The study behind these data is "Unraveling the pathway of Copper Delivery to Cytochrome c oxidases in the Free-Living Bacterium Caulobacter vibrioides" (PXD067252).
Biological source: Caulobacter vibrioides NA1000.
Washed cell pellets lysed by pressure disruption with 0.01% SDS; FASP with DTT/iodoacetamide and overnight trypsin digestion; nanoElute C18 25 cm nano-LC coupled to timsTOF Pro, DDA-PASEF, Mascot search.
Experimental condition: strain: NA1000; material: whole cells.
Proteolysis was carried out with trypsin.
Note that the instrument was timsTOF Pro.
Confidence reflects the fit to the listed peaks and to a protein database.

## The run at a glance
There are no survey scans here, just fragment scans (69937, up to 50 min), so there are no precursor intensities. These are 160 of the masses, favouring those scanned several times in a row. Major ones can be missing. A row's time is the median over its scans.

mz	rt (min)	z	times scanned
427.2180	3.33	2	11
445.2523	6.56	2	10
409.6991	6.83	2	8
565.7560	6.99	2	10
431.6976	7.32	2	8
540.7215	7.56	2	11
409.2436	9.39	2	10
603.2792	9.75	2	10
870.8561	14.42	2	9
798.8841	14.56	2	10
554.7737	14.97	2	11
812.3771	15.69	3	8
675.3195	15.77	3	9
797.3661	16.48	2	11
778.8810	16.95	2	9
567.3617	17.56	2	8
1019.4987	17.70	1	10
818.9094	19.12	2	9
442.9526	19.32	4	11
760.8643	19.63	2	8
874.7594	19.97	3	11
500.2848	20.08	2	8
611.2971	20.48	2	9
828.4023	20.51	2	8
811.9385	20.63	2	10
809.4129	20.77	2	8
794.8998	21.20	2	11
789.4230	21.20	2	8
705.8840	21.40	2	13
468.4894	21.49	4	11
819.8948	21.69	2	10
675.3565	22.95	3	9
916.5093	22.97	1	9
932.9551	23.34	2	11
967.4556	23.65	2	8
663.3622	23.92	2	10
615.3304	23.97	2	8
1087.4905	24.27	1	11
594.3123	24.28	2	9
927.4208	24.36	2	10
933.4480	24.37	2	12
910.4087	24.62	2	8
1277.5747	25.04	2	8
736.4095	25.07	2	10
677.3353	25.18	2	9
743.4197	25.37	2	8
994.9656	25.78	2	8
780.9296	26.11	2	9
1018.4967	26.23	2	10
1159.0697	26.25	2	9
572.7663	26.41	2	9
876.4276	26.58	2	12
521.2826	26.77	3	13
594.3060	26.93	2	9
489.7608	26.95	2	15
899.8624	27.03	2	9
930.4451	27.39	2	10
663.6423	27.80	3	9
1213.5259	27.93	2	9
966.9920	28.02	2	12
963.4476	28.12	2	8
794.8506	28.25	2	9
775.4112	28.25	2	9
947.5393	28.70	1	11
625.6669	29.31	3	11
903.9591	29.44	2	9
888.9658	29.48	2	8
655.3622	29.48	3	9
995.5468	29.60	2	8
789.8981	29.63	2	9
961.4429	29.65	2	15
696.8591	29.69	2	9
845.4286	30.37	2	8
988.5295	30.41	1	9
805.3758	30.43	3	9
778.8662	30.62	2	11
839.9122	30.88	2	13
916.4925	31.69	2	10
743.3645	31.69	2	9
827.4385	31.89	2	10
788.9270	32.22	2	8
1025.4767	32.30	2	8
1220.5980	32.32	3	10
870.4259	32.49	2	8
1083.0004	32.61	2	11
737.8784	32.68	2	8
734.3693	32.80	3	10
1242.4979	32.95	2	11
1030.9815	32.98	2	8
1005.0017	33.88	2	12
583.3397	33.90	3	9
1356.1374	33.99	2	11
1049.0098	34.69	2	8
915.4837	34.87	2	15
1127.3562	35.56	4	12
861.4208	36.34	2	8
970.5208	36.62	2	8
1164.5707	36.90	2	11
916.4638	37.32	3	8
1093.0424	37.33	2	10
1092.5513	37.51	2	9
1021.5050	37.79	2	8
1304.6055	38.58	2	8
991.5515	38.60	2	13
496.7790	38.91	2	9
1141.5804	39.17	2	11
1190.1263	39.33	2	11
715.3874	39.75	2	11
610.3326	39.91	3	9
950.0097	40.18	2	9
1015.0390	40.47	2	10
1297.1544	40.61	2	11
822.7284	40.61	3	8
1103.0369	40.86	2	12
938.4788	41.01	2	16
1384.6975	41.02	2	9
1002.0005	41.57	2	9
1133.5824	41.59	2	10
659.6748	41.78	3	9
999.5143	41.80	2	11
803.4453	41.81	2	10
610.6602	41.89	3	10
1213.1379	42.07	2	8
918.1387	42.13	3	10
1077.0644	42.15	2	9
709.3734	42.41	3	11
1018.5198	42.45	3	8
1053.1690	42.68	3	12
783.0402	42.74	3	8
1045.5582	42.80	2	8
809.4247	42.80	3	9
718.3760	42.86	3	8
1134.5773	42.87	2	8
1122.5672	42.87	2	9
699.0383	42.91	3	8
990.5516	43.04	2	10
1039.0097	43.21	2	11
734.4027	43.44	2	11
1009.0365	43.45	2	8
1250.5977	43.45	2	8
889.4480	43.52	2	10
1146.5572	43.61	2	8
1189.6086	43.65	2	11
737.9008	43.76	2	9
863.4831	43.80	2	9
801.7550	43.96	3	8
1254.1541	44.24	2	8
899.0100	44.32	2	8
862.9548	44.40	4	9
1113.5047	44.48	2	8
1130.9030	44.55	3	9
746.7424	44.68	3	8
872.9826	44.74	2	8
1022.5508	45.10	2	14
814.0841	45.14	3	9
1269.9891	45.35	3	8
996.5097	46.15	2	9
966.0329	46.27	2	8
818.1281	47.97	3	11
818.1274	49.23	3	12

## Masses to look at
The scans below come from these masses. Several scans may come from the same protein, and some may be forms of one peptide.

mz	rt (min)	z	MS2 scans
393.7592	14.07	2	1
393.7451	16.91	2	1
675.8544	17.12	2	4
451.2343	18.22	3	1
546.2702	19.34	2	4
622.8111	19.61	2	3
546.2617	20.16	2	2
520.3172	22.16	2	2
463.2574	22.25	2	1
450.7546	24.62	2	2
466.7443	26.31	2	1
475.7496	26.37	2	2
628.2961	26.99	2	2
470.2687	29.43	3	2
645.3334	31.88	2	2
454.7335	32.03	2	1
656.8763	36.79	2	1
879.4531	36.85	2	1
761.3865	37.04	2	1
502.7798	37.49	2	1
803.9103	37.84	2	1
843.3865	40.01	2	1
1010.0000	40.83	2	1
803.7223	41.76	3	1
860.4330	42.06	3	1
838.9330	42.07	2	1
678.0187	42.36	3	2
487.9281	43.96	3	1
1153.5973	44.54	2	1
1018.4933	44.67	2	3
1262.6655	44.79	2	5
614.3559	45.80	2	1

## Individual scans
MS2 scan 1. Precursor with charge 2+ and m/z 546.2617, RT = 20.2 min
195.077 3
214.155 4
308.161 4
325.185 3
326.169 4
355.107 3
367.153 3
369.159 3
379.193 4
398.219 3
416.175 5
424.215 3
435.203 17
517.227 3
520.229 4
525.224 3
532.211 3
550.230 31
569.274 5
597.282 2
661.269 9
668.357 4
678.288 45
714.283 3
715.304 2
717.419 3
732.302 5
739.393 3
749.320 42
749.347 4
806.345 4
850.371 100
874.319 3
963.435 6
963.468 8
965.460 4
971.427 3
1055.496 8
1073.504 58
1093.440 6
Rank 1: QITAQDMER - 99%
Protein: Peptidase, M16 family (CCNA_02721, A0A0H3CCX1)
Interpreted peaks:
| m/z | ion |
|---|---|
| 850.371 | y7 |
| 678.288 | y5 |
| 749.320 | y6 |
| 550.230 | y4 |
| 435.203 | y3 |
| 661.269 | y5-NH3 |
| 963.468 | y8 |
| 416.175 | int. TAQD |
| 732.302 | y6-NH3 |
| 326.169 | b3-NH3 |
| 214.155 | a2 |
| 325.185 | b3-H2O |

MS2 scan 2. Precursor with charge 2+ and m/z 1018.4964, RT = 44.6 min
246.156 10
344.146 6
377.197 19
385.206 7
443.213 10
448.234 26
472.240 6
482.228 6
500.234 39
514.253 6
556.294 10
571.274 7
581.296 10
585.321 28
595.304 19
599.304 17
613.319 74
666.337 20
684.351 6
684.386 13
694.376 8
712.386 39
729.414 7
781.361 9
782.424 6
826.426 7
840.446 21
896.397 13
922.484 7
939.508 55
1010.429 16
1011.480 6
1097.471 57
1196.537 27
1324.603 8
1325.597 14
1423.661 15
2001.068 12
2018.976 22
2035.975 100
Rank 1: GVIDDIVQVSNDDAFAMAR - 99%
Protein: cysteine synthase (CCNA_03740, A0A0H3CE62)
Interpreted peaks:
| m/z | ion |
|---|---|
| 2035.975 | precursor |
| 613.319 | b6 |
| 1097.471 | y10 |
| 939.508 | b9 |
| 500.234 | b5 |
| 712.386 | b7 |
| 585.321 | a6 |
| 1196.537 | y11 |
| 448.234 | y4 |
| 840.446 | b8 |
| 666.337 | y6 |
| 595.304 | y5 |
| 377.197 | y3 |
| 1010.429 | y9 |
| 1423.661 | y13 |
| 1325.597 | y12 13C |
| 896.397 | y8 |
| 443.213 | int. VIDD |
| 246.156 | y2 |
| 781.361 | y7 |
| 1324.603 | y12 |
| 694.376 | b7-H2O |
| 385.206 | b4 |
| 922.484 | b9-NH3 |
| 344.146 | int. IDD |
| 482.228 | b5-H2O |
| 472.240 | a5 |

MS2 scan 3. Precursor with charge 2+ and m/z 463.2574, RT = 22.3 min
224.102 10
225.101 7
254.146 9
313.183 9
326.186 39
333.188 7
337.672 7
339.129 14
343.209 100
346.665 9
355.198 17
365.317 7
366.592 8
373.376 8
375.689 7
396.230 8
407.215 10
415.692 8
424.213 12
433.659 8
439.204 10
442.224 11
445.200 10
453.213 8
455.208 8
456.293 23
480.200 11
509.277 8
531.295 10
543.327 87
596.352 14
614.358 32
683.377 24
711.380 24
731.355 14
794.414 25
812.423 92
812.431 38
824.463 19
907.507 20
Rank 1: LES[Dehydrated]ASLPAR - 85%
Protein: GTP pyrophosphokinase rsh (spoT, A0A0H3C9W6)
Interpreted peaks:
| m/z | ion |
|---|---|
| 343.209 | y3 |
| 812.423 | y8 |
| 543.327 | y5 |
| 326.186 | y3-NH3 |
| 614.358 | y6 |
| 794.414 | y8-H2O |
| 683.377 | y7 |
| 456.293 | y4 |
| 596.352 | y6-H2O |
| 333.188 | y7-H2O++ |

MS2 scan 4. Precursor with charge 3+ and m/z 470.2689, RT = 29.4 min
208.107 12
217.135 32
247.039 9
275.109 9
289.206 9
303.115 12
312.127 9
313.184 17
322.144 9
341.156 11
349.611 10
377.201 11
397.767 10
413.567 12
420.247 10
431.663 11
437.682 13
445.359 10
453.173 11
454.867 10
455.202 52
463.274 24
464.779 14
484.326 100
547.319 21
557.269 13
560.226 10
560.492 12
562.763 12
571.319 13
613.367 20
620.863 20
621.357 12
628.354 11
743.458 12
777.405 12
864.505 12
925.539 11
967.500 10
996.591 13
Rank 1: APFPAPSKEPVIR - 99%
Protein: Peptidase, M16 family (CCNA_02721, A0A0H3CCX1)
Interpreted peaks:
| m/z | ion |
|---|---|
| 484.326 | y4 |
| 463.274 | y8++ |
| 547.319 | y10++ |
| 613.367 | y5 |
| 620.863 | y11++ |
| 996.591 | y9 |
| 925.539 | y8 |

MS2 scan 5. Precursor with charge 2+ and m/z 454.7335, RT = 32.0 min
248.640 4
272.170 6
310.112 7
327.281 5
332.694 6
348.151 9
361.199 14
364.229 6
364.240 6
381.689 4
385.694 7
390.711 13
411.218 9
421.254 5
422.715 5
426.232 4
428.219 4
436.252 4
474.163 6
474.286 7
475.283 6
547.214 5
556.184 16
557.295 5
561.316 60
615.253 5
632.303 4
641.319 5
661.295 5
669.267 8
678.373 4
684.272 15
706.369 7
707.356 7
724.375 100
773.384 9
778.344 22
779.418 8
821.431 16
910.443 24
Rank 1: SPYSIWR - 99%
Protein: GTP pyrophosphokinase rsh (spoT, A0A0H3C9W6)
Interpreted peaks:
| m/z | ion |
|---|---|
| 724.375 | y5 |
| 561.316 | y4 |
| 821.431 | y6 |
| 361.199 | y2 |
| 348.151 | b3 |
| 411.218 | y6++ |
| 474.286 | y3 |
| 707.356 | y5-NH3 |
| 706.369 | y5-H2O |

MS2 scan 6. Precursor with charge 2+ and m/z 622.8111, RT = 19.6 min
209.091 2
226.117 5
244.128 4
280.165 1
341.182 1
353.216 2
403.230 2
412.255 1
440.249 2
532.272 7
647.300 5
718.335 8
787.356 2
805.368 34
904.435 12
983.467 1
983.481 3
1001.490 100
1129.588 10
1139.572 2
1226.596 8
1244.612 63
Rank 1: DKPVSADELDR - 99%
Protein: Peptidase, M16 family (CCNA_02721, A0A0H3CCX1)
Interpreted peaks:
| m/z | ion |
|---|---|
| 1001.490 | y9 |
| 1244.612 | precursor |
| 805.368 | y7 |
| 904.435 | y8 |
| 1129.588 | y10 |
| 718.335 | y6 |
| 532.272 | y4 |
| 226.117 | b2-H2O |
| 647.300 | y5 |
| 244.128 | b2 |
| 983.481 | y9-H2O |
| 440.249 | b4 |
| 787.356 | y7-H2O |
| 403.230 | y3 |
| 412.255 | a4 |
| 341.182 | b3 |

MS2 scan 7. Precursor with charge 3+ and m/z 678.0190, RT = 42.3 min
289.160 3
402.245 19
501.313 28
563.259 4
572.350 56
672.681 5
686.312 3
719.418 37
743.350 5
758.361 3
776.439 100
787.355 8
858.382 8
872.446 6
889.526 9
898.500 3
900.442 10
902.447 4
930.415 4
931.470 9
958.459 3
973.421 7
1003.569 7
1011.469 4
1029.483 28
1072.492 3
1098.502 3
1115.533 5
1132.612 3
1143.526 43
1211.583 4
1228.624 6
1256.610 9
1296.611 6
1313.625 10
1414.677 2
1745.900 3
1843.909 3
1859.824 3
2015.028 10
Rank 1: AVDERDTLENLGFAVLNR - 99%
Protein: Peptidase, M16 family (CCNA_02721, A0A0H3CCX1)
Interpreted peaks:
| m/z | ion |
|---|---|
| 776.439 | y7 |
| 572.350 | y5 |
| 1143.526 | b10 |
| 719.418 | y6 |
| 1029.483 | b9 |
| 501.313 | y4 |
| 402.245 | y3 |
| 900.442 | b8 |
| 1313.625 | b12 |
| 931.470 | y16++ |
| 1256.610 | b11 |
| 889.526 | y8 |
| 787.355 | b7 |
| 1003.569 | y9 |
| 1296.611 | b12-NH3 |
| 872.446 | b16++ |
| 1115.533 | a10 |
| 1011.469 | b9-H2O |
| 563.259 | b10-H2O++ |
| 1843.909 | y16-H2O |
| 289.160 | y2 |
| 1132.612 | y10 |
| 686.312 | b6 |

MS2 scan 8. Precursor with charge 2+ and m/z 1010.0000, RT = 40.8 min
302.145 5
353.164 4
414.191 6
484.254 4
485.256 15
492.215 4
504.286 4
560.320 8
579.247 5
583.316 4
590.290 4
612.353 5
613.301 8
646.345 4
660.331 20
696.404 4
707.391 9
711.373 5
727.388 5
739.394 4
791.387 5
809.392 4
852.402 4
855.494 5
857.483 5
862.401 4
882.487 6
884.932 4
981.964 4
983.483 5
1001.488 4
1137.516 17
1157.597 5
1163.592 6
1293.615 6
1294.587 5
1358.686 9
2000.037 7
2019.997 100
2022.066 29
Rank 1: IWNAQLGVEDDAFTLNGR - 90%
Protein: Peptidase, M16 family (CCNA_02721, A0A0H3CCX1)
Interpreted peaks:
| m/z | ion |
|---|---|
| 1137.516 | y10 |
| 485.256 | b4 |
| 707.391 | y6 |
| 560.320 | y5 |
| 613.301 | b5 |
| 882.487 | b8 |
| 1293.615 | y12 |
| 1294.587 | b12-H2O |
| 1001.488 | precursor-NH3++ |

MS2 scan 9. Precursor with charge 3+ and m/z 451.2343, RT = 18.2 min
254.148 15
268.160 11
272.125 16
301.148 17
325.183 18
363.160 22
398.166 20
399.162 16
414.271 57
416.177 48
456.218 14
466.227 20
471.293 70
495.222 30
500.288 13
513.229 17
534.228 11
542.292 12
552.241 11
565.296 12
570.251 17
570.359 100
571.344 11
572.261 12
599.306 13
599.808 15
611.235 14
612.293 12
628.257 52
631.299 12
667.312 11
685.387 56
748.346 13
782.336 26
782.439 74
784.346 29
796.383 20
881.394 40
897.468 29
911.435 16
Rank 1: GPN[Deamidated]GKDPDVGPVAK - 90%
Protein: Peptidase, M16 family (CCNA_02721, A0A0H3CCX1)
Interpreted peaks:
| m/z | ion |
|---|---|
| 570.359 | y6 |
| 782.439 | y8 |
| 471.293 | y5 |
| 414.271 | y4 |
| 685.387 | y7 |
| 416.177 | int. N[Deamidated]GKD |
| 881.394 | b9 |
| 897.468 | y9 |
| 782.336 | b8 |
| 466.227 | int. PDVGP |
| 570.251 | b6 |
| 301.148 | int. N[Deamidated]GK |
| 513.229 | int. PN[Deamidated]GKD |
| 272.125 | int. DVG |
| 599.808 | y12++ 13C |
| 254.148 | int. VGP |
| 599.306 | y12++ |
| 565.296 | int. PDVGPV |
| 552.241 | b6-H2O |
| 667.312 | b7 |

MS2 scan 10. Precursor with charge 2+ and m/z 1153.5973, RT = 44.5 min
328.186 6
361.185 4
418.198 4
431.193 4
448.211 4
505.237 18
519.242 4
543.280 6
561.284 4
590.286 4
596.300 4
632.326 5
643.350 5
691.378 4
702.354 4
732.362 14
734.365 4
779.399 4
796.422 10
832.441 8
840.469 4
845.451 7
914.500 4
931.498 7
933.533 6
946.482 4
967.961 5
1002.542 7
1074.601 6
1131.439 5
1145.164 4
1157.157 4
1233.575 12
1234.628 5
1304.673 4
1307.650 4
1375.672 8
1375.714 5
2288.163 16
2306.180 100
Rank 1: no confident match

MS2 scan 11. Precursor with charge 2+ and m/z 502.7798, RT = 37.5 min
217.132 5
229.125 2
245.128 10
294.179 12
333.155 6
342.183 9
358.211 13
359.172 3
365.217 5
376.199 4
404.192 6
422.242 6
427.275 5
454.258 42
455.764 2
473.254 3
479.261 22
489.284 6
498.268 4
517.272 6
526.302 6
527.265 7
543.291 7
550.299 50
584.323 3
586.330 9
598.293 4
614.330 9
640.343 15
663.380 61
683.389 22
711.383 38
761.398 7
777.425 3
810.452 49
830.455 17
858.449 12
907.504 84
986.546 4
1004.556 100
Rank 1: PPFIAGGAFK - 99%
Protein: Peptidase, M16 family (CCNA_02721, A0A0H3CCX1)
Interpreted peaks:
| m/z | ion |
|---|---|
| 1004.556 | precursor |
| 907.504 | y9 |
| 663.380 | y7 |
| 550.299 | y6 |
| 810.452 | y8 |
| 454.258 | y9++ |
| 711.383 | b8 |
| 479.261 | y5 |
| 683.389 | a8 |
| 830.455 | a9 |
| 640.343 | b7 |
| 358.211 | int. PFI |
| 858.449 | b9 |
| 294.179 | y2 |
| 245.128 | int. PF |
| 342.183 | b3 |
| 543.291 | int. PFIAGG |
| 333.155 | int. GGAF |
| 526.302 | b5 |
| 422.242 | y4 |
| 217.132 | int. PF-CO |
| 365.217 | y3 |

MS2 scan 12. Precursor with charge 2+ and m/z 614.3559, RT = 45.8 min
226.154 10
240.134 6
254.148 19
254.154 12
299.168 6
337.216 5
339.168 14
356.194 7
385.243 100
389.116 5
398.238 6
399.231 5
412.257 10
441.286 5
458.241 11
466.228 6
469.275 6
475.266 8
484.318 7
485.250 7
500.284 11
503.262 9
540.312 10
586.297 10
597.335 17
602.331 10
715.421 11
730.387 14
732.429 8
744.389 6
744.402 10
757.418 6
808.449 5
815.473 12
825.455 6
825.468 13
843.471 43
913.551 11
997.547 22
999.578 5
Rank 1: IQGIGAGFVPGVL - 99%
Protein: cysteine synthase (CCNA_03740, A0A0H3CE62)
Interpreted peaks:
| m/z | ion |
|---|---|
| 385.243 | y4 |
| 843.471 | b9 |
| 997.547 | b11 |
| 254.148 | int. VPG |
| 597.335 | b7 |
| 825.468 | b9-H2O |
| 815.473 | a9 |
| 412.257 | b4 |
| 744.402 | b8 |
| 540.312 | b6 |
| 356.194 | int. QGIG |
| 484.318 | y5 |
| 299.168 | b3 |
| 469.275 | b5 |

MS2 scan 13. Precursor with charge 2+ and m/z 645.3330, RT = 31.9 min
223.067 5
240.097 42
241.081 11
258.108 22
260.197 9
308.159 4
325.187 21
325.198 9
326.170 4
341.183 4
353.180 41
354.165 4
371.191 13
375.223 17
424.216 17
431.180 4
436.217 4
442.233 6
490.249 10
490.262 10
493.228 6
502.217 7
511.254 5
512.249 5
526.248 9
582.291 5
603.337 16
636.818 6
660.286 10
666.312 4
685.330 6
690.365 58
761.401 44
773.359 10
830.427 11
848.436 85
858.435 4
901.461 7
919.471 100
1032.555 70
Rank 1: EQIASASLDDLK - 99%
Protein: Peptidase, M16 family (CCNA_02721, A0A0H3CCX1)
Interpreted peaks:
| m/z | ion |
|---|---|
| 919.471 | y9 |
| 848.436 | y8 |
| 1032.555 | y10 |
| 690.365 | y6 |
| 761.401 | y7 |
| 240.097 | b2-H2O |
| 353.180 | b3-H2O |
| 258.108 | b2 |
| 375.223 | y3 |
| 424.216 | b4-H2O |
| 603.337 | y5 |
| 371.191 | b3 |
| 830.427 | y8-H2O |
| 241.081 | b2-NH3 |
| 490.249 | y4 |
| 260.197 | y2 |
| 901.461 | y9-H2O |
| 636.818 | precursor-NH3++ |
| 442.233 | b4 |
| 582.291 | b6-H2O |
| 511.254 | b5-H2O |
| 431.180 | int. SLDD |
| 354.165 | b3-NH3 |

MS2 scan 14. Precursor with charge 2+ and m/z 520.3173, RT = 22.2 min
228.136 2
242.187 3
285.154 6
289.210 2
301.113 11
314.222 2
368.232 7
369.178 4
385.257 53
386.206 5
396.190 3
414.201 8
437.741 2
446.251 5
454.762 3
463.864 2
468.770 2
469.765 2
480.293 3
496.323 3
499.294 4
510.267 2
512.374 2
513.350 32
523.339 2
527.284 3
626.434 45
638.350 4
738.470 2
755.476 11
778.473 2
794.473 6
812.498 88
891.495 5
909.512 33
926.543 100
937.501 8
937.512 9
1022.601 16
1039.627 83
Rank 1: INGELKPLR - 99%
Protein: GTP pyrophosphokinase rsh (spoT, A0A0H3C9W6)
Interpreted peaks:
| m/z | ion |
|---|---|
| 926.543 | y8 |
| 812.498 | y7 |
| 1039.627 | precursor |
| 385.257 | y3 |
| 626.434 | y5 |
| 909.512 | y8-NH3 |
| 513.350 | y4 |
| 301.113 | int. NGE |
| 755.476 | y6 |
| 414.201 | b4 |
| 368.232 | y3-NH3 |
| 285.154 | b3 |
| 386.206 | a4 |
| 638.350 | b6-NH3 |
| 396.190 | b4-H2O |
| 242.187 | int. LK |
| 496.323 | y4-NH3 |
| 527.284 | b5 |
| 454.762 | y8-H2O++ |
| 228.136 | b2 |

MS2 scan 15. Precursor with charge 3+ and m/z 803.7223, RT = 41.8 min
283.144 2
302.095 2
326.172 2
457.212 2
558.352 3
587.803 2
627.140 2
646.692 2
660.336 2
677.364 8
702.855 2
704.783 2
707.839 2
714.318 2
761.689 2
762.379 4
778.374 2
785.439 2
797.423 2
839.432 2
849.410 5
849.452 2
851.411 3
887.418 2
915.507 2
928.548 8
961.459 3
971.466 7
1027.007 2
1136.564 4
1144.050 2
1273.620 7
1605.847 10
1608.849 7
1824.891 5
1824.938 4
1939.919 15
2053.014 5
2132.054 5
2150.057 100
Rank 1: GAMPLDFAYAVHTSVGDTC[Carbamidomethyl]IGVK - 90%
Protein: GTP pyrophosphokinase rsh (spoT, A0A0H3C9W6)
Interpreted peaks:
| m/z | ion |
|---|---|
| 2150.057 | y20 |
| 1939.919 | y18 |
| 677.364 | y6 |
| 1273.620 | b12 |
| 2132.054 | y20-H2O |
| 1824.891 | y17 |
| 2053.014 | y19 |
| 849.410 | y8 |
| 1136.564 | b11 |
| 961.459 | y18-H2O++ |
| 1027.007 | y19++ |
| 326.172 | int. PLD |
| 660.336 | y6-NH3 |
| 457.212 | int. MPLD |
| 714.318 | b7-H2O |
| 839.432 | y16++ |

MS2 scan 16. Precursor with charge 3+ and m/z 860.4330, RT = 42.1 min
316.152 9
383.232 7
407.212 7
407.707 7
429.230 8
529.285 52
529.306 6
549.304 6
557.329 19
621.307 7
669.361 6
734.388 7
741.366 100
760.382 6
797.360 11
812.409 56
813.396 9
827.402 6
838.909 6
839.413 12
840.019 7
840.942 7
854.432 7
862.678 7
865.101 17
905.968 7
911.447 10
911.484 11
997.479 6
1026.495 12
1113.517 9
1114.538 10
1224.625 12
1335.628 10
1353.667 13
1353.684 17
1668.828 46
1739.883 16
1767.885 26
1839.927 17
Rank 1: VTDLKPGQWAQELSDVAPDPAWR - 99%
Protein: Peptidase, M16 family (CCNA_02721, A0A0H3CCX1)
Interpreted peaks:
| m/z | ion |
|---|---|
| 741.366 | y6 |
| 812.409 | y7 |
| 529.285 | y4 |
| 1668.828 | b15 |
| 1767.885 | b16 |
| 557.329 | b5 |
| 1353.684 | b12 |
| 1739.883 | a16 |
| 1224.625 | b11 |
| 1026.495 | y9 |
| 911.484 | y8 |
| 911.447 | b17-NH3++ |
| 1113.517 | y10 |
| 316.152 | b3 |
| 429.230 | b4 |
| 854.432 | precursor-H2O+++ |

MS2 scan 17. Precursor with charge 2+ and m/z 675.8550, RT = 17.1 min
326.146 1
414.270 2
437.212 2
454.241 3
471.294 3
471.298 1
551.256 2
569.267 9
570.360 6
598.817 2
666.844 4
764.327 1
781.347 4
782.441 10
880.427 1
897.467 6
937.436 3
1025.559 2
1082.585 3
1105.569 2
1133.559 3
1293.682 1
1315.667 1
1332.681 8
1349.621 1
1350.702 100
Relative to scan 9, this peptide measures about 0.99 Da lighter. Shared peaks include scan 9's y4, y5, y6, y8 and y9. Moved by the same mass, divided by the ion's charge: that scan's b6 to 569.267, b8 to 781.347, y12++ to 598.817.
Rank 1: GPNGKDPDVGPVAK - 99%
Protein: Peptidase, M16 family (CCNA_02721, A0A0H3CCX1)
Interpreted peaks:
| m/z | ion |
|---|---|
| 1350.702 | precursor |
| 782.441 | y8 |
| 569.267 | b6 |
| 570.360 | y6 |
| 897.467 | y9 |
| 666.844 | precursor-H2O++ |
| 781.347 | b8 |
| 937.436 | b10 |
| 1082.585 | y11 |
| 471.294 | y5 |
| 1133.559 | b12 |
| 454.241 | b5 |
| 1105.569 | a12 |
| 414.270 | y4 |
| 551.256 | b6-H2O |
| 1025.559 | y10 |
| 437.212 | b5-NH3 |
| 598.817 | y12++ |
| 1293.682 | y13 |
| 764.327 | b8-NH3 |
| 326.146 | b4 |

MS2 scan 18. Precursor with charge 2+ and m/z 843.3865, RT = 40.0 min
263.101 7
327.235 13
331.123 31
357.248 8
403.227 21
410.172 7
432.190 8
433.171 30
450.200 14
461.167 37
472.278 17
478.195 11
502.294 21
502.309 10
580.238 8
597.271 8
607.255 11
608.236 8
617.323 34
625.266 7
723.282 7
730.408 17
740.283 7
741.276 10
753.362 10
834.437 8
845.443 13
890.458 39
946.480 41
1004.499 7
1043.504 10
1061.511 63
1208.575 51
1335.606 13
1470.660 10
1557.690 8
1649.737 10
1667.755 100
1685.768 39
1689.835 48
Rank 1: QSDFFDTDIDVEVR - 99%
Protein: GTP pyrophosphokinase rsh (spoT, A0A0H3C9W6)
Interpreted peaks:
| m/z | ion |
|---|---|
| 1061.511 | y9 |
| 1208.575 | y10 |
| 946.480 | y8 |
| 1685.768 | precursor |
| 461.167 | b4-NH3 |
| 617.323 | y5 |
| 331.123 | b3 |
| 502.294 | y4 |
| 403.227 | y3 |
| 730.408 | y6 |
| 845.443 | y7 |
| 478.195 | b4 |
| 607.255 | b5-H2O |
| 1043.504 | y9-H2O |
| 1470.660 | y12 |
| 608.236 | b5-NH3 |
| 1557.690 | y13 |
| 263.101 | int. DF |
| 410.172 | int. DFF |
| 625.266 | b5 |
| 740.283 | b6 |

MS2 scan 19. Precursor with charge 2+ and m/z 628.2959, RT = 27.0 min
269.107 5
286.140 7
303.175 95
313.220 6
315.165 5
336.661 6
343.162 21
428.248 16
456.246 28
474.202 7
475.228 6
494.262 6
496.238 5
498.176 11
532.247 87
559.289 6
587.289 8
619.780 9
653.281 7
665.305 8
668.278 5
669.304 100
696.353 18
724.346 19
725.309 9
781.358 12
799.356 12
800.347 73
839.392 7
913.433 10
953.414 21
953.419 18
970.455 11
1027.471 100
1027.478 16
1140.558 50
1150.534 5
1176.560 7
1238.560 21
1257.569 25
Rank 1: DLGGLMHGGDQR - 99%
Protein: Peptidase, M16 family (CCNA_02721, A0A0H3CCX1)
Interpreted peaks:
| m/z | ion |
|---|---|
| 669.304 | y6 |
| 1027.471 | y10 |
| 303.175 | y2 |
| 532.247 | y5 |
| 800.347 | y7 |
| 1140.558 | y11 |
| 456.246 | b5 |
| 343.162 | b4 |
| 953.414 | b10 |
| 724.346 | b7 |
| 696.353 | a7 |
| 953.419 | y9-NH3 |
| 428.248 | a5 |
| 781.358 | b8 |
| 970.455 | y9 |
| 913.433 | y8 |
| 619.780 | precursor-NH3++ |
| 587.289 | b6 |
| 286.140 | b3 |
| 475.228 | y4 |
| 559.289 | a6 |
| 315.165 | a4 |
| 269.107 | int. MH |

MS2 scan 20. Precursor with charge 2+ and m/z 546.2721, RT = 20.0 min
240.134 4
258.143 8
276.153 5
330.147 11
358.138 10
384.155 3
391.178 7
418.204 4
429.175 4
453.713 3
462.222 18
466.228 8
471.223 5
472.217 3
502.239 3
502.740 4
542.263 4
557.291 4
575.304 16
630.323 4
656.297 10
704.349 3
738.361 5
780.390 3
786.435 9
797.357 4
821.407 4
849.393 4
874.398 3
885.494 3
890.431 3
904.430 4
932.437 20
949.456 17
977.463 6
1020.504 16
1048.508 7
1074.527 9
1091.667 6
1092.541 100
Rank 1: AAQT[Dehydrated]YLADEK - 90%
Protein: Peptidase, M16 family (CCNA_02721, A0A0H3CCX1)
Interpreted peaks:
| m/z | ion |
|---|---|
| 932.437 | y8-NH3 |
| 462.222 | y4 |
| 949.456 | y8 |
| 1020.504 | y9 |
| 575.304 | y5 |
| 466.228 | y8-H2O++ |
| 258.143 | y2-H2O |
| 391.178 | y3 |
| 738.361 | y6 |
| 276.153 | y2 |
| 821.407 | y7 |
| 557.291 | y5-H2O |
| 630.323 | b6 |
| 502.239 | y9-NH3++ |

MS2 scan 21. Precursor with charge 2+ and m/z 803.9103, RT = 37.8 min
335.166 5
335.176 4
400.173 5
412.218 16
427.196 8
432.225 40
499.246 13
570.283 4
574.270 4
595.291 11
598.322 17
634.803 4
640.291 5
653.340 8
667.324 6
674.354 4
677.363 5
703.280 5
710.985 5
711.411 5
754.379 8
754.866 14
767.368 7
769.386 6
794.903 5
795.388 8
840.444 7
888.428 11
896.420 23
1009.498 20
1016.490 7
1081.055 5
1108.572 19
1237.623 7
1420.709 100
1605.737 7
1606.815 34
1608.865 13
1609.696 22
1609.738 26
Rank 1: VSPSQVLETAYPGMK - 99%
Protein: GTP pyrophosphokinase rsh (spoT, A0A0H3C9W6)
Interpreted peaks:
| m/z | ion |
|---|---|
| 1420.709 | y13 |
| 432.225 | y4 |
| 1606.815 | precursor |
| 896.420 | y8 |
| 1009.498 | y9 |
| 1108.572 | y10 |
| 598.322 | b6 |
| 412.218 | int. PSQV |
| 499.246 | b5 |
| 595.291 | y5 |
| 795.388 | precursor-NH3++ |
| 754.379 | y14++ |
| 653.340 | y12-H2O++ |
| 767.368 | y7 |
| 840.444 | b8 |
| 711.411 | b7 |
| 794.903 | precursor-H2O++ |
| 335.176 | y3 |

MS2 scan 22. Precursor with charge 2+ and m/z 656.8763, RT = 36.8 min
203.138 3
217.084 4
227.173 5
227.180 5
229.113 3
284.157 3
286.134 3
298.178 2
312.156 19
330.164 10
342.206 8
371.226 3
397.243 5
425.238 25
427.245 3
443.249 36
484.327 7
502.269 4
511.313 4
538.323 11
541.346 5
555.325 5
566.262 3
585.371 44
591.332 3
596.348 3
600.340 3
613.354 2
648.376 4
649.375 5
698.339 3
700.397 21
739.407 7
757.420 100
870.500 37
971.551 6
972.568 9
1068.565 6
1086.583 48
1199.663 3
Rank 1: IIDTIGDTPLVR - 99%
Protein: cysteine synthase (CCNA_03740, A0A0H3CE62)
Interpreted peaks:
| m/z | ion |
|---|---|
| 757.420 | y7 |
| 1086.583 | y10 |
| 585.371 | y5 |
| 870.500 | y8 |
| 443.249 | b4 |
| 425.238 | b4-H2O |
| 700.397 | y6 |
| 312.156 | int. IDT-H2O |
| 538.323 | b5-H2O |
| 330.164 | int. IDT |
| 342.206 | b3 |
| 484.327 | y4 |
| 739.407 | y7-H2O |
| 971.551 | y9 |
| 1068.565 | y10-H2O |
| 227.173 | b2 |
| 217.084 | int. DT |
| 591.332 | y11-H2O++ |
| 427.245 | y8-NH3++ |
| 1199.663 | y11 |
| 600.340 | y11++ |
| 613.354 | b6 |

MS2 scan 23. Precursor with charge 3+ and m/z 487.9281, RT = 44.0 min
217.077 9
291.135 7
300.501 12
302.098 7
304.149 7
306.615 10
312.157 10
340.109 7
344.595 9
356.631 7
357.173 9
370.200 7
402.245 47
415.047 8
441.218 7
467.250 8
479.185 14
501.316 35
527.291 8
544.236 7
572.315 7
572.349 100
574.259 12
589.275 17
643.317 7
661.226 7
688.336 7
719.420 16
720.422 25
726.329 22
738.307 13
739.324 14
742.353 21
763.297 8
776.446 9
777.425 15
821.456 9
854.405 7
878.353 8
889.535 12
Compared with scan 7, the neutral mass is about 570.27 Da lighter. Recurring here: that scan's y3, y4, y5, y6, y7 and y8.
Rank 1: DTLENLGFAVLNR - 99%
Protein: Peptidase, M16 family (CCNA_02721, A0A0H3CCX1)
Interpreted peaks:
| m/z | ion |
|---|---|
| 572.349 | y5 |
| 402.245 | y3 |
| 501.316 | y4 |
| 726.329 | b7-NH3 |
| 719.420 | y6 |
| 889.535 | y8 |
| 312.157 | b3-H2O |
| 776.446 | y7 |

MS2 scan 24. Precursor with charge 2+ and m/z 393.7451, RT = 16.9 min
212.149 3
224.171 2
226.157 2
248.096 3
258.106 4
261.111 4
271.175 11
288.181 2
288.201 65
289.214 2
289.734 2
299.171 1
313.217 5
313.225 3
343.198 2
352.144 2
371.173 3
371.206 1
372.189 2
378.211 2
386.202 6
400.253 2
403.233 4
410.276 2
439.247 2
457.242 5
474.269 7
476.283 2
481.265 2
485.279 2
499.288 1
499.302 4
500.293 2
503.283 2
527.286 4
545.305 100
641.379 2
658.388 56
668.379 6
Rank 1: KIAADLR - 99%
Protein: Peptidase, M16 family (CCNA_02721, A0A0H3CCX1)
Interpreted peaks:
| m/z | ion |
|---|---|
| 545.305 | y5 |
| 288.201 | y2 |
| 658.388 | y6 |
| 271.175 | y2-NH3 |
| 474.269 | y4 |
| 386.202 | y3-NH3 |
| 457.242 | y4-NH3 |
| 403.233 | y3 |
| 527.286 | y5-H2O |
| 313.225 | b3 |
| 499.288 | b5 |

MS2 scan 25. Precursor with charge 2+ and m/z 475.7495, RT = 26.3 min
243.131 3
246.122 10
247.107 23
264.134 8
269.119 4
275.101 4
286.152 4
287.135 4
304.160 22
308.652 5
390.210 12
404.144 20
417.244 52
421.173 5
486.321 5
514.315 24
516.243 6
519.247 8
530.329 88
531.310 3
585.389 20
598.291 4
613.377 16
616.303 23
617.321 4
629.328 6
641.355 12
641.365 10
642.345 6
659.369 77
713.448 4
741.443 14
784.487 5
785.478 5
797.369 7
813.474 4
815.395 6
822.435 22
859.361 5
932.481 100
Rank 1: QYELIER - 99%
Protein: GTP pyrophosphokinase rsh (spoT, A0A0H3C9W6)
Interpreted peaks:
| m/z | ion |
|---|---|
| 530.329 | y4 |
| 659.369 | y5 |
| 417.244 | y3 |
| 304.160 | y2 |
| 822.435 | y6 |
| 404.144 | b3-NH3 |
| 641.365 | y5-H2O |
| 264.134 | a2 |
| 629.328 | b5-H2O |
| 642.345 | y5-NH3 |
| 516.243 | b4-H2O |
| 421.173 | b3 |
| 287.135 | y2-NH3 |
| 275.101 | b2-NH3 |
| 286.152 | y2-H2O |
| 243.131 | int. EL |

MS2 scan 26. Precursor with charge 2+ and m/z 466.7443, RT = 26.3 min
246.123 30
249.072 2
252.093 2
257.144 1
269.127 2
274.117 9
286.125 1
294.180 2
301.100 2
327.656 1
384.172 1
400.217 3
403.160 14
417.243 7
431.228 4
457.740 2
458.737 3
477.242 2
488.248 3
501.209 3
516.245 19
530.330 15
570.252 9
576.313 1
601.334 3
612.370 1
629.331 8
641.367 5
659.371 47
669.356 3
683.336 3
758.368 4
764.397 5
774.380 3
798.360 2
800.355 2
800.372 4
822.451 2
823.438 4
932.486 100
Rank 1: unknown

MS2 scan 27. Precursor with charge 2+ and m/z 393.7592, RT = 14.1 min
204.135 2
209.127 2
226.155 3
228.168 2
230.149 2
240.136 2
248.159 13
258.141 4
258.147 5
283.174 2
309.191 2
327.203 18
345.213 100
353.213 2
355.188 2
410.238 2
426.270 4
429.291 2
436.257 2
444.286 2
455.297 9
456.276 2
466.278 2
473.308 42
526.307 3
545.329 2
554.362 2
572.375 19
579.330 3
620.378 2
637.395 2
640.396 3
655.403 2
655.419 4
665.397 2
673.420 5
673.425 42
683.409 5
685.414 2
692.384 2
Rank 1: LTVKPTK - 99%
Protein: Peptidase, M16 family (CCNA_02721, A0A0H3CCX1)
Interpreted peaks:
| m/z | ion |
|---|---|
| 345.213 | y3 |
| 473.308 | y4 |
| 673.425 | y6 |
| 572.375 | y5 |
| 327.203 | y3-H2O |
| 248.159 | y2 |
| 455.297 | y4-H2O |
| 426.270 | int. TVKP |
| 655.419 | y6-H2O |
| 226.155 | int. KP |
| 640.396 | b6 |
| 230.149 | y2-H2O |
| 456.276 | y4-NH3 |
| 554.362 | y5-H2O |
| 228.168 | int. VK |

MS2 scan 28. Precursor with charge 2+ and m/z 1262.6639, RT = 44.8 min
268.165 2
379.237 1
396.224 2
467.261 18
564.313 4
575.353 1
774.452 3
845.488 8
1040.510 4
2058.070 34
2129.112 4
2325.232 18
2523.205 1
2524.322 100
Rank 1: AQPVAPPIAPGVTVWPYSSFGPTGK - 90%
Protein: Peptidase, M16 family (CCNA_02721, A0A0H3CCX1)
Interpreted peaks:
| m/z | ion |
|---|---|
| 2524.322 | precursor |
| 2058.070 | y20 |
| 467.261 | b5 |
| 2325.232 | y23 |
| 845.488 | b9 |
| 2129.112 | y21 |
| 564.313 | b6 |
| 1040.510 | y10 |
| 774.452 | b8 |
| 396.224 | b4 |
| 268.165 | int. PVA |
| 379.237 | int. APPI |
| 575.353 | int. PVAPPI |

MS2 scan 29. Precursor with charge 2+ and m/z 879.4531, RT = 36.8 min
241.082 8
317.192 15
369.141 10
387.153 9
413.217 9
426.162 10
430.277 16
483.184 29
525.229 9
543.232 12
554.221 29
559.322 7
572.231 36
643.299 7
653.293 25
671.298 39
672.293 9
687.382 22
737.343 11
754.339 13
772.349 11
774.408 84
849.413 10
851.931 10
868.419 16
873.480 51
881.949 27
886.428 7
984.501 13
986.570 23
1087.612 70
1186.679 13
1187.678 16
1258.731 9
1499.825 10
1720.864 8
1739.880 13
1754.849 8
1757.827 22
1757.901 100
Rank 1: EEQGGAVTLVSQEIAAR - 99%
Protein: GTP pyrophosphokinase rsh (spoT, A0A0H3C9W6)
Interpreted peaks:
| m/z | ion |
|---|---|
| 1757.901 | precursor |
| 774.408 | y7 |
| 1087.612 | y10 |
| 873.480 | y8 |
| 671.298 | b7 |
| 572.231 | b6 |
| 554.221 | b6-H2O |
| 483.184 | b5-H2O |
| 653.293 | b7-H2O |
| 986.570 | y9 |
| 687.382 | y6 |
| 430.277 | y4 |
| 1187.678 | y11 13C |
| 868.419 | b9-NH3 |
| 317.192 | y3 |
| 984.501 | b10 |
| 754.339 | b8-H2O |
| 1186.679 | y11 |
| 772.349 | b8 |
| 1499.825 | y15 |
| 426.162 | b4-H2O |
| 369.141 | b3-H2O |
| 387.153 | b3 |
| 241.082 | b2-H2O |
| 559.322 | y5 |

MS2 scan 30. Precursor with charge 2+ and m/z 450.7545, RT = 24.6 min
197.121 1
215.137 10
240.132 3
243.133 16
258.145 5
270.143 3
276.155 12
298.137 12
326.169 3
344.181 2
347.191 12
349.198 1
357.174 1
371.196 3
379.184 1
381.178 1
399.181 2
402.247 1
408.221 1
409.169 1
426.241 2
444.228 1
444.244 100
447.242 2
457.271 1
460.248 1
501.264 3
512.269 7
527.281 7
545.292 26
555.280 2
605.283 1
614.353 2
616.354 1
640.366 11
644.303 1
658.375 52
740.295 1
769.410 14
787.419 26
Rank 1: LELTPAEK - 99%
Protein: cysteine synthase (CCNA_03740, A0A0H3CE62)
Interpreted peaks:
| m/z | ion |
|---|---|
| 444.244 | y4 |
| 658.375 | y6 |
| 545.292 | y5 |
| 787.419 | y7 |
| 243.133 | b2 |
| 769.410 | y7-H2O |
| 298.137 | int. PAE |
| 347.191 | y3 |
| 276.155 | y2 |
| 640.366 | y6-H2O |
| 215.137 | a2 |
| 527.281 | y5-H2O |
| 258.145 | y2-H2O |
| 270.143 | int. TPA |
| 326.169 | int. ELT-H2O |
| 344.181 | int. ELT |

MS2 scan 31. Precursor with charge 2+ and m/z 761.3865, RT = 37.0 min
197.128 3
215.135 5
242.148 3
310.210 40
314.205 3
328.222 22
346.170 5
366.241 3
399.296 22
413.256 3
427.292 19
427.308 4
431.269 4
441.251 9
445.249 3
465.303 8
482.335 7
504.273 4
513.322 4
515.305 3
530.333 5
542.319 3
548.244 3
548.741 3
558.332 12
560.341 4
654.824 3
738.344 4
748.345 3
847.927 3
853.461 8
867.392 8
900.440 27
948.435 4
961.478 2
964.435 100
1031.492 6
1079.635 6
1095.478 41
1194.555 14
Rank 1: LTLVMPESM[Oxidation]SIER - 99%
Protein: cysteine synthase (CCNA_03740, A0A0H3CE62)
Interpreted peaks:
| m/z | ion |
|---|---|
| 964.435 | y8 |
| 1095.478 | y9 |
| 310.210 | b3-H2O |
| 900.440 | y8-CH4SO |
| 328.222 | b3 |
| 399.296 | a4 |
| 427.292 | b4 |
| 1194.555 | y10 |
| 558.332 | b5 |
| 441.251 | int. LVMP |
| 867.392 | y7 |
| 530.333 | a5 |
| 738.344 | y6 |
| 504.273 | y4 |
| 548.741 | y9++ 13C |
| 314.205 | int. TLV |
| 548.244 | y9++ |
| 445.249 | int. TLVM |
| 197.128 | b2-H2O |

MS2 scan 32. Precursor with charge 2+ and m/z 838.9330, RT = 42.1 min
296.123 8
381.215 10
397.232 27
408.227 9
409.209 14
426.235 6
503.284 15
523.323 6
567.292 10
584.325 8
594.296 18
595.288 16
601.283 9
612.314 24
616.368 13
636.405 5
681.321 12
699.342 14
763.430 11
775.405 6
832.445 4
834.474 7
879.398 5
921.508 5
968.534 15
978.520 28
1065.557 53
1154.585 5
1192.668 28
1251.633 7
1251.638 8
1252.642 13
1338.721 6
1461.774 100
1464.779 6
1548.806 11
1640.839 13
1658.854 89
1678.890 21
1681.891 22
Rank 1: QSPLWSGSAFIEGGLK - 99%
Protein: Peptidase, M16 family (CCNA_02721, A0A0H3CCX1)
Interpreted peaks:
| m/z | ion |
|---|---|
| 1461.774 | y14 |
| 1065.557 | y11 |
| 978.520 | y10 |
| 612.314 | b5 |
| 594.296 | b5-H2O |
| 595.288 | b5-NH3 |
| 503.284 | y5 |
| 409.209 | b4-NH3 |
| 699.342 | b6 |
| 616.368 | y6 |
| 763.430 | y7 |
| 1548.806 | y15 |
| 408.227 | b4-H2O |
| 296.123 | b3-NH3 |
| 1251.638 | y12 |
| 834.474 | y8 |
| 426.235 | b4 |
| 921.508 | y9 |

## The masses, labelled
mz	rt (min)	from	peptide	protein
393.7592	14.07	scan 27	LTVKPTK	Peptidase, M16 family (A0A0H3CCX1)
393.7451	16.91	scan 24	KIAADLR	Peptidase, M16 family (A0A0H3CCX1)
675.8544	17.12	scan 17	GPNGKDPDVGPVAK	Peptidase, M16 family (A0A0H3CCX1)
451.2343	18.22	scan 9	GPN[Deamidated]GKDPDVGPVAK	Peptidase, M16 family (A0A0H3CCX1)
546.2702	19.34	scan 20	AAQT[Dehydrated]YLADEK	Peptidase, M16 family (A0A0H3CCX1)
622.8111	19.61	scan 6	DKPVSADELDR	Peptidase, M16 family (A0A0H3CCX1)
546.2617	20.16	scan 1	QITAQDMER	Peptidase, M16 family (A0A0H3CCX1)
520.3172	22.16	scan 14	INGELKPLR	spoT
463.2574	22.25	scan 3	LES[Dehydrated]ASLPAR	spoT
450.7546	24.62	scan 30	LELTPAEK	cysteine synthase (A0A0H3CE62)
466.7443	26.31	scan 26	unassigned	-
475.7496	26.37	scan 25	QYELIER	spoT
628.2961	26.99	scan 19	DLGGLMHGGDQR	Peptidase, M16 family (A0A0H3CCX1)
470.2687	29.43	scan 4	APFPAPSKEPVIR	Peptidase, M16 family (A0A0H3CCX1)
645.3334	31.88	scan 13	EQIASASLDDLK	Peptidase, M16 family (A0A0H3CCX1)
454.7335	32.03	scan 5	SPYSIWR	spoT
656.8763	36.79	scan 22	IIDTIGDTPLVR	cysteine synthase (A0A0H3CE62)
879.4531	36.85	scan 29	EEQGGAVTLVSQEIAAR	spoT
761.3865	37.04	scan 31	LTLVMPESM[Oxidation]SIER	cysteine synthase (A0A0H3CE62)
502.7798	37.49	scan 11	PPFIAGGAFK	Peptidase, M16 family (A0A0H3CCX1)
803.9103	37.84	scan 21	VSPSQVLETAYPGMK	spoT
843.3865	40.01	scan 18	QSDFFDTDIDVEVR	spoT
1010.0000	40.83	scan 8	IWNAQLGVEDDAFTLNGR	Peptidase, M16 family (A0A0H3CCX1)
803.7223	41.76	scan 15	GAMPLDFAYAVHTSVGDTC[Carbamidomethyl]IGVK	spoT
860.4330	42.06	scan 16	VTDLKPGQWAQELSDVAPDPAWR	Peptidase, M16 family (A0A0H3CCX1)
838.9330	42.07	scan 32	QSPLWSGSAFIEGGLK	Peptidase, M16 family (A0A0H3CCX1)
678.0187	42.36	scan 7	AVDERDTLENLGFAVLNR	Peptidase, M16 family (A0A0H3CCX1)
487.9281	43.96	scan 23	DTLENLGFAVLNR	Peptidase, M16 family (A0A0H3CCX1)
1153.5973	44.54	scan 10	unassigned	-
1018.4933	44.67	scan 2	GVIDDIVQVSNDDAFAMAR	cysteine synthase (A0A0H3CE62)
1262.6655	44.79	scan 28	AQPVAPPIAPGVTVWPYSSFGPTGK	Peptidase, M16 family (A0A0H3CCX1)
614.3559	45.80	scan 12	IQGIGAGFVPGVL	cysteine synthase (A0A0H3CE62)

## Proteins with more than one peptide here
- Scans 1, 4, 6, 7, 8, 9, 11, 13, 16, 17, 19, 20, 23, 24, 27, 28 and 32: 16 peptides of Peptidase, M16 family (CCNA_02721, A0A0H3CCX1). These scans cover residues 54-76, 293-306, 339-356, 367-376, 522-546, 569-575, 599-623, 629-646, 698-709, 716-727, 778-790, 881-898 and 952-961 of its 976 residues.
- Scans 2, 12, 22, 30 and 31: 5 peptides of cysteine synthase (CCNA_03740, A0A0H3CE62). These scans cover residues 25-36, 110-122, 133-140, 240-252 and 255-273 of its 328 residues.
- Scans 3, 5, 14, 15, 18, 21, 25 and 29: 8 peptides of GTP pyrophosphokinase rsh (spoT, A0A0H3C9W6). These scans cover residues 23-29, 227-252, 259-265, 429-460, 556-570 and 703-716 of its 742 residues.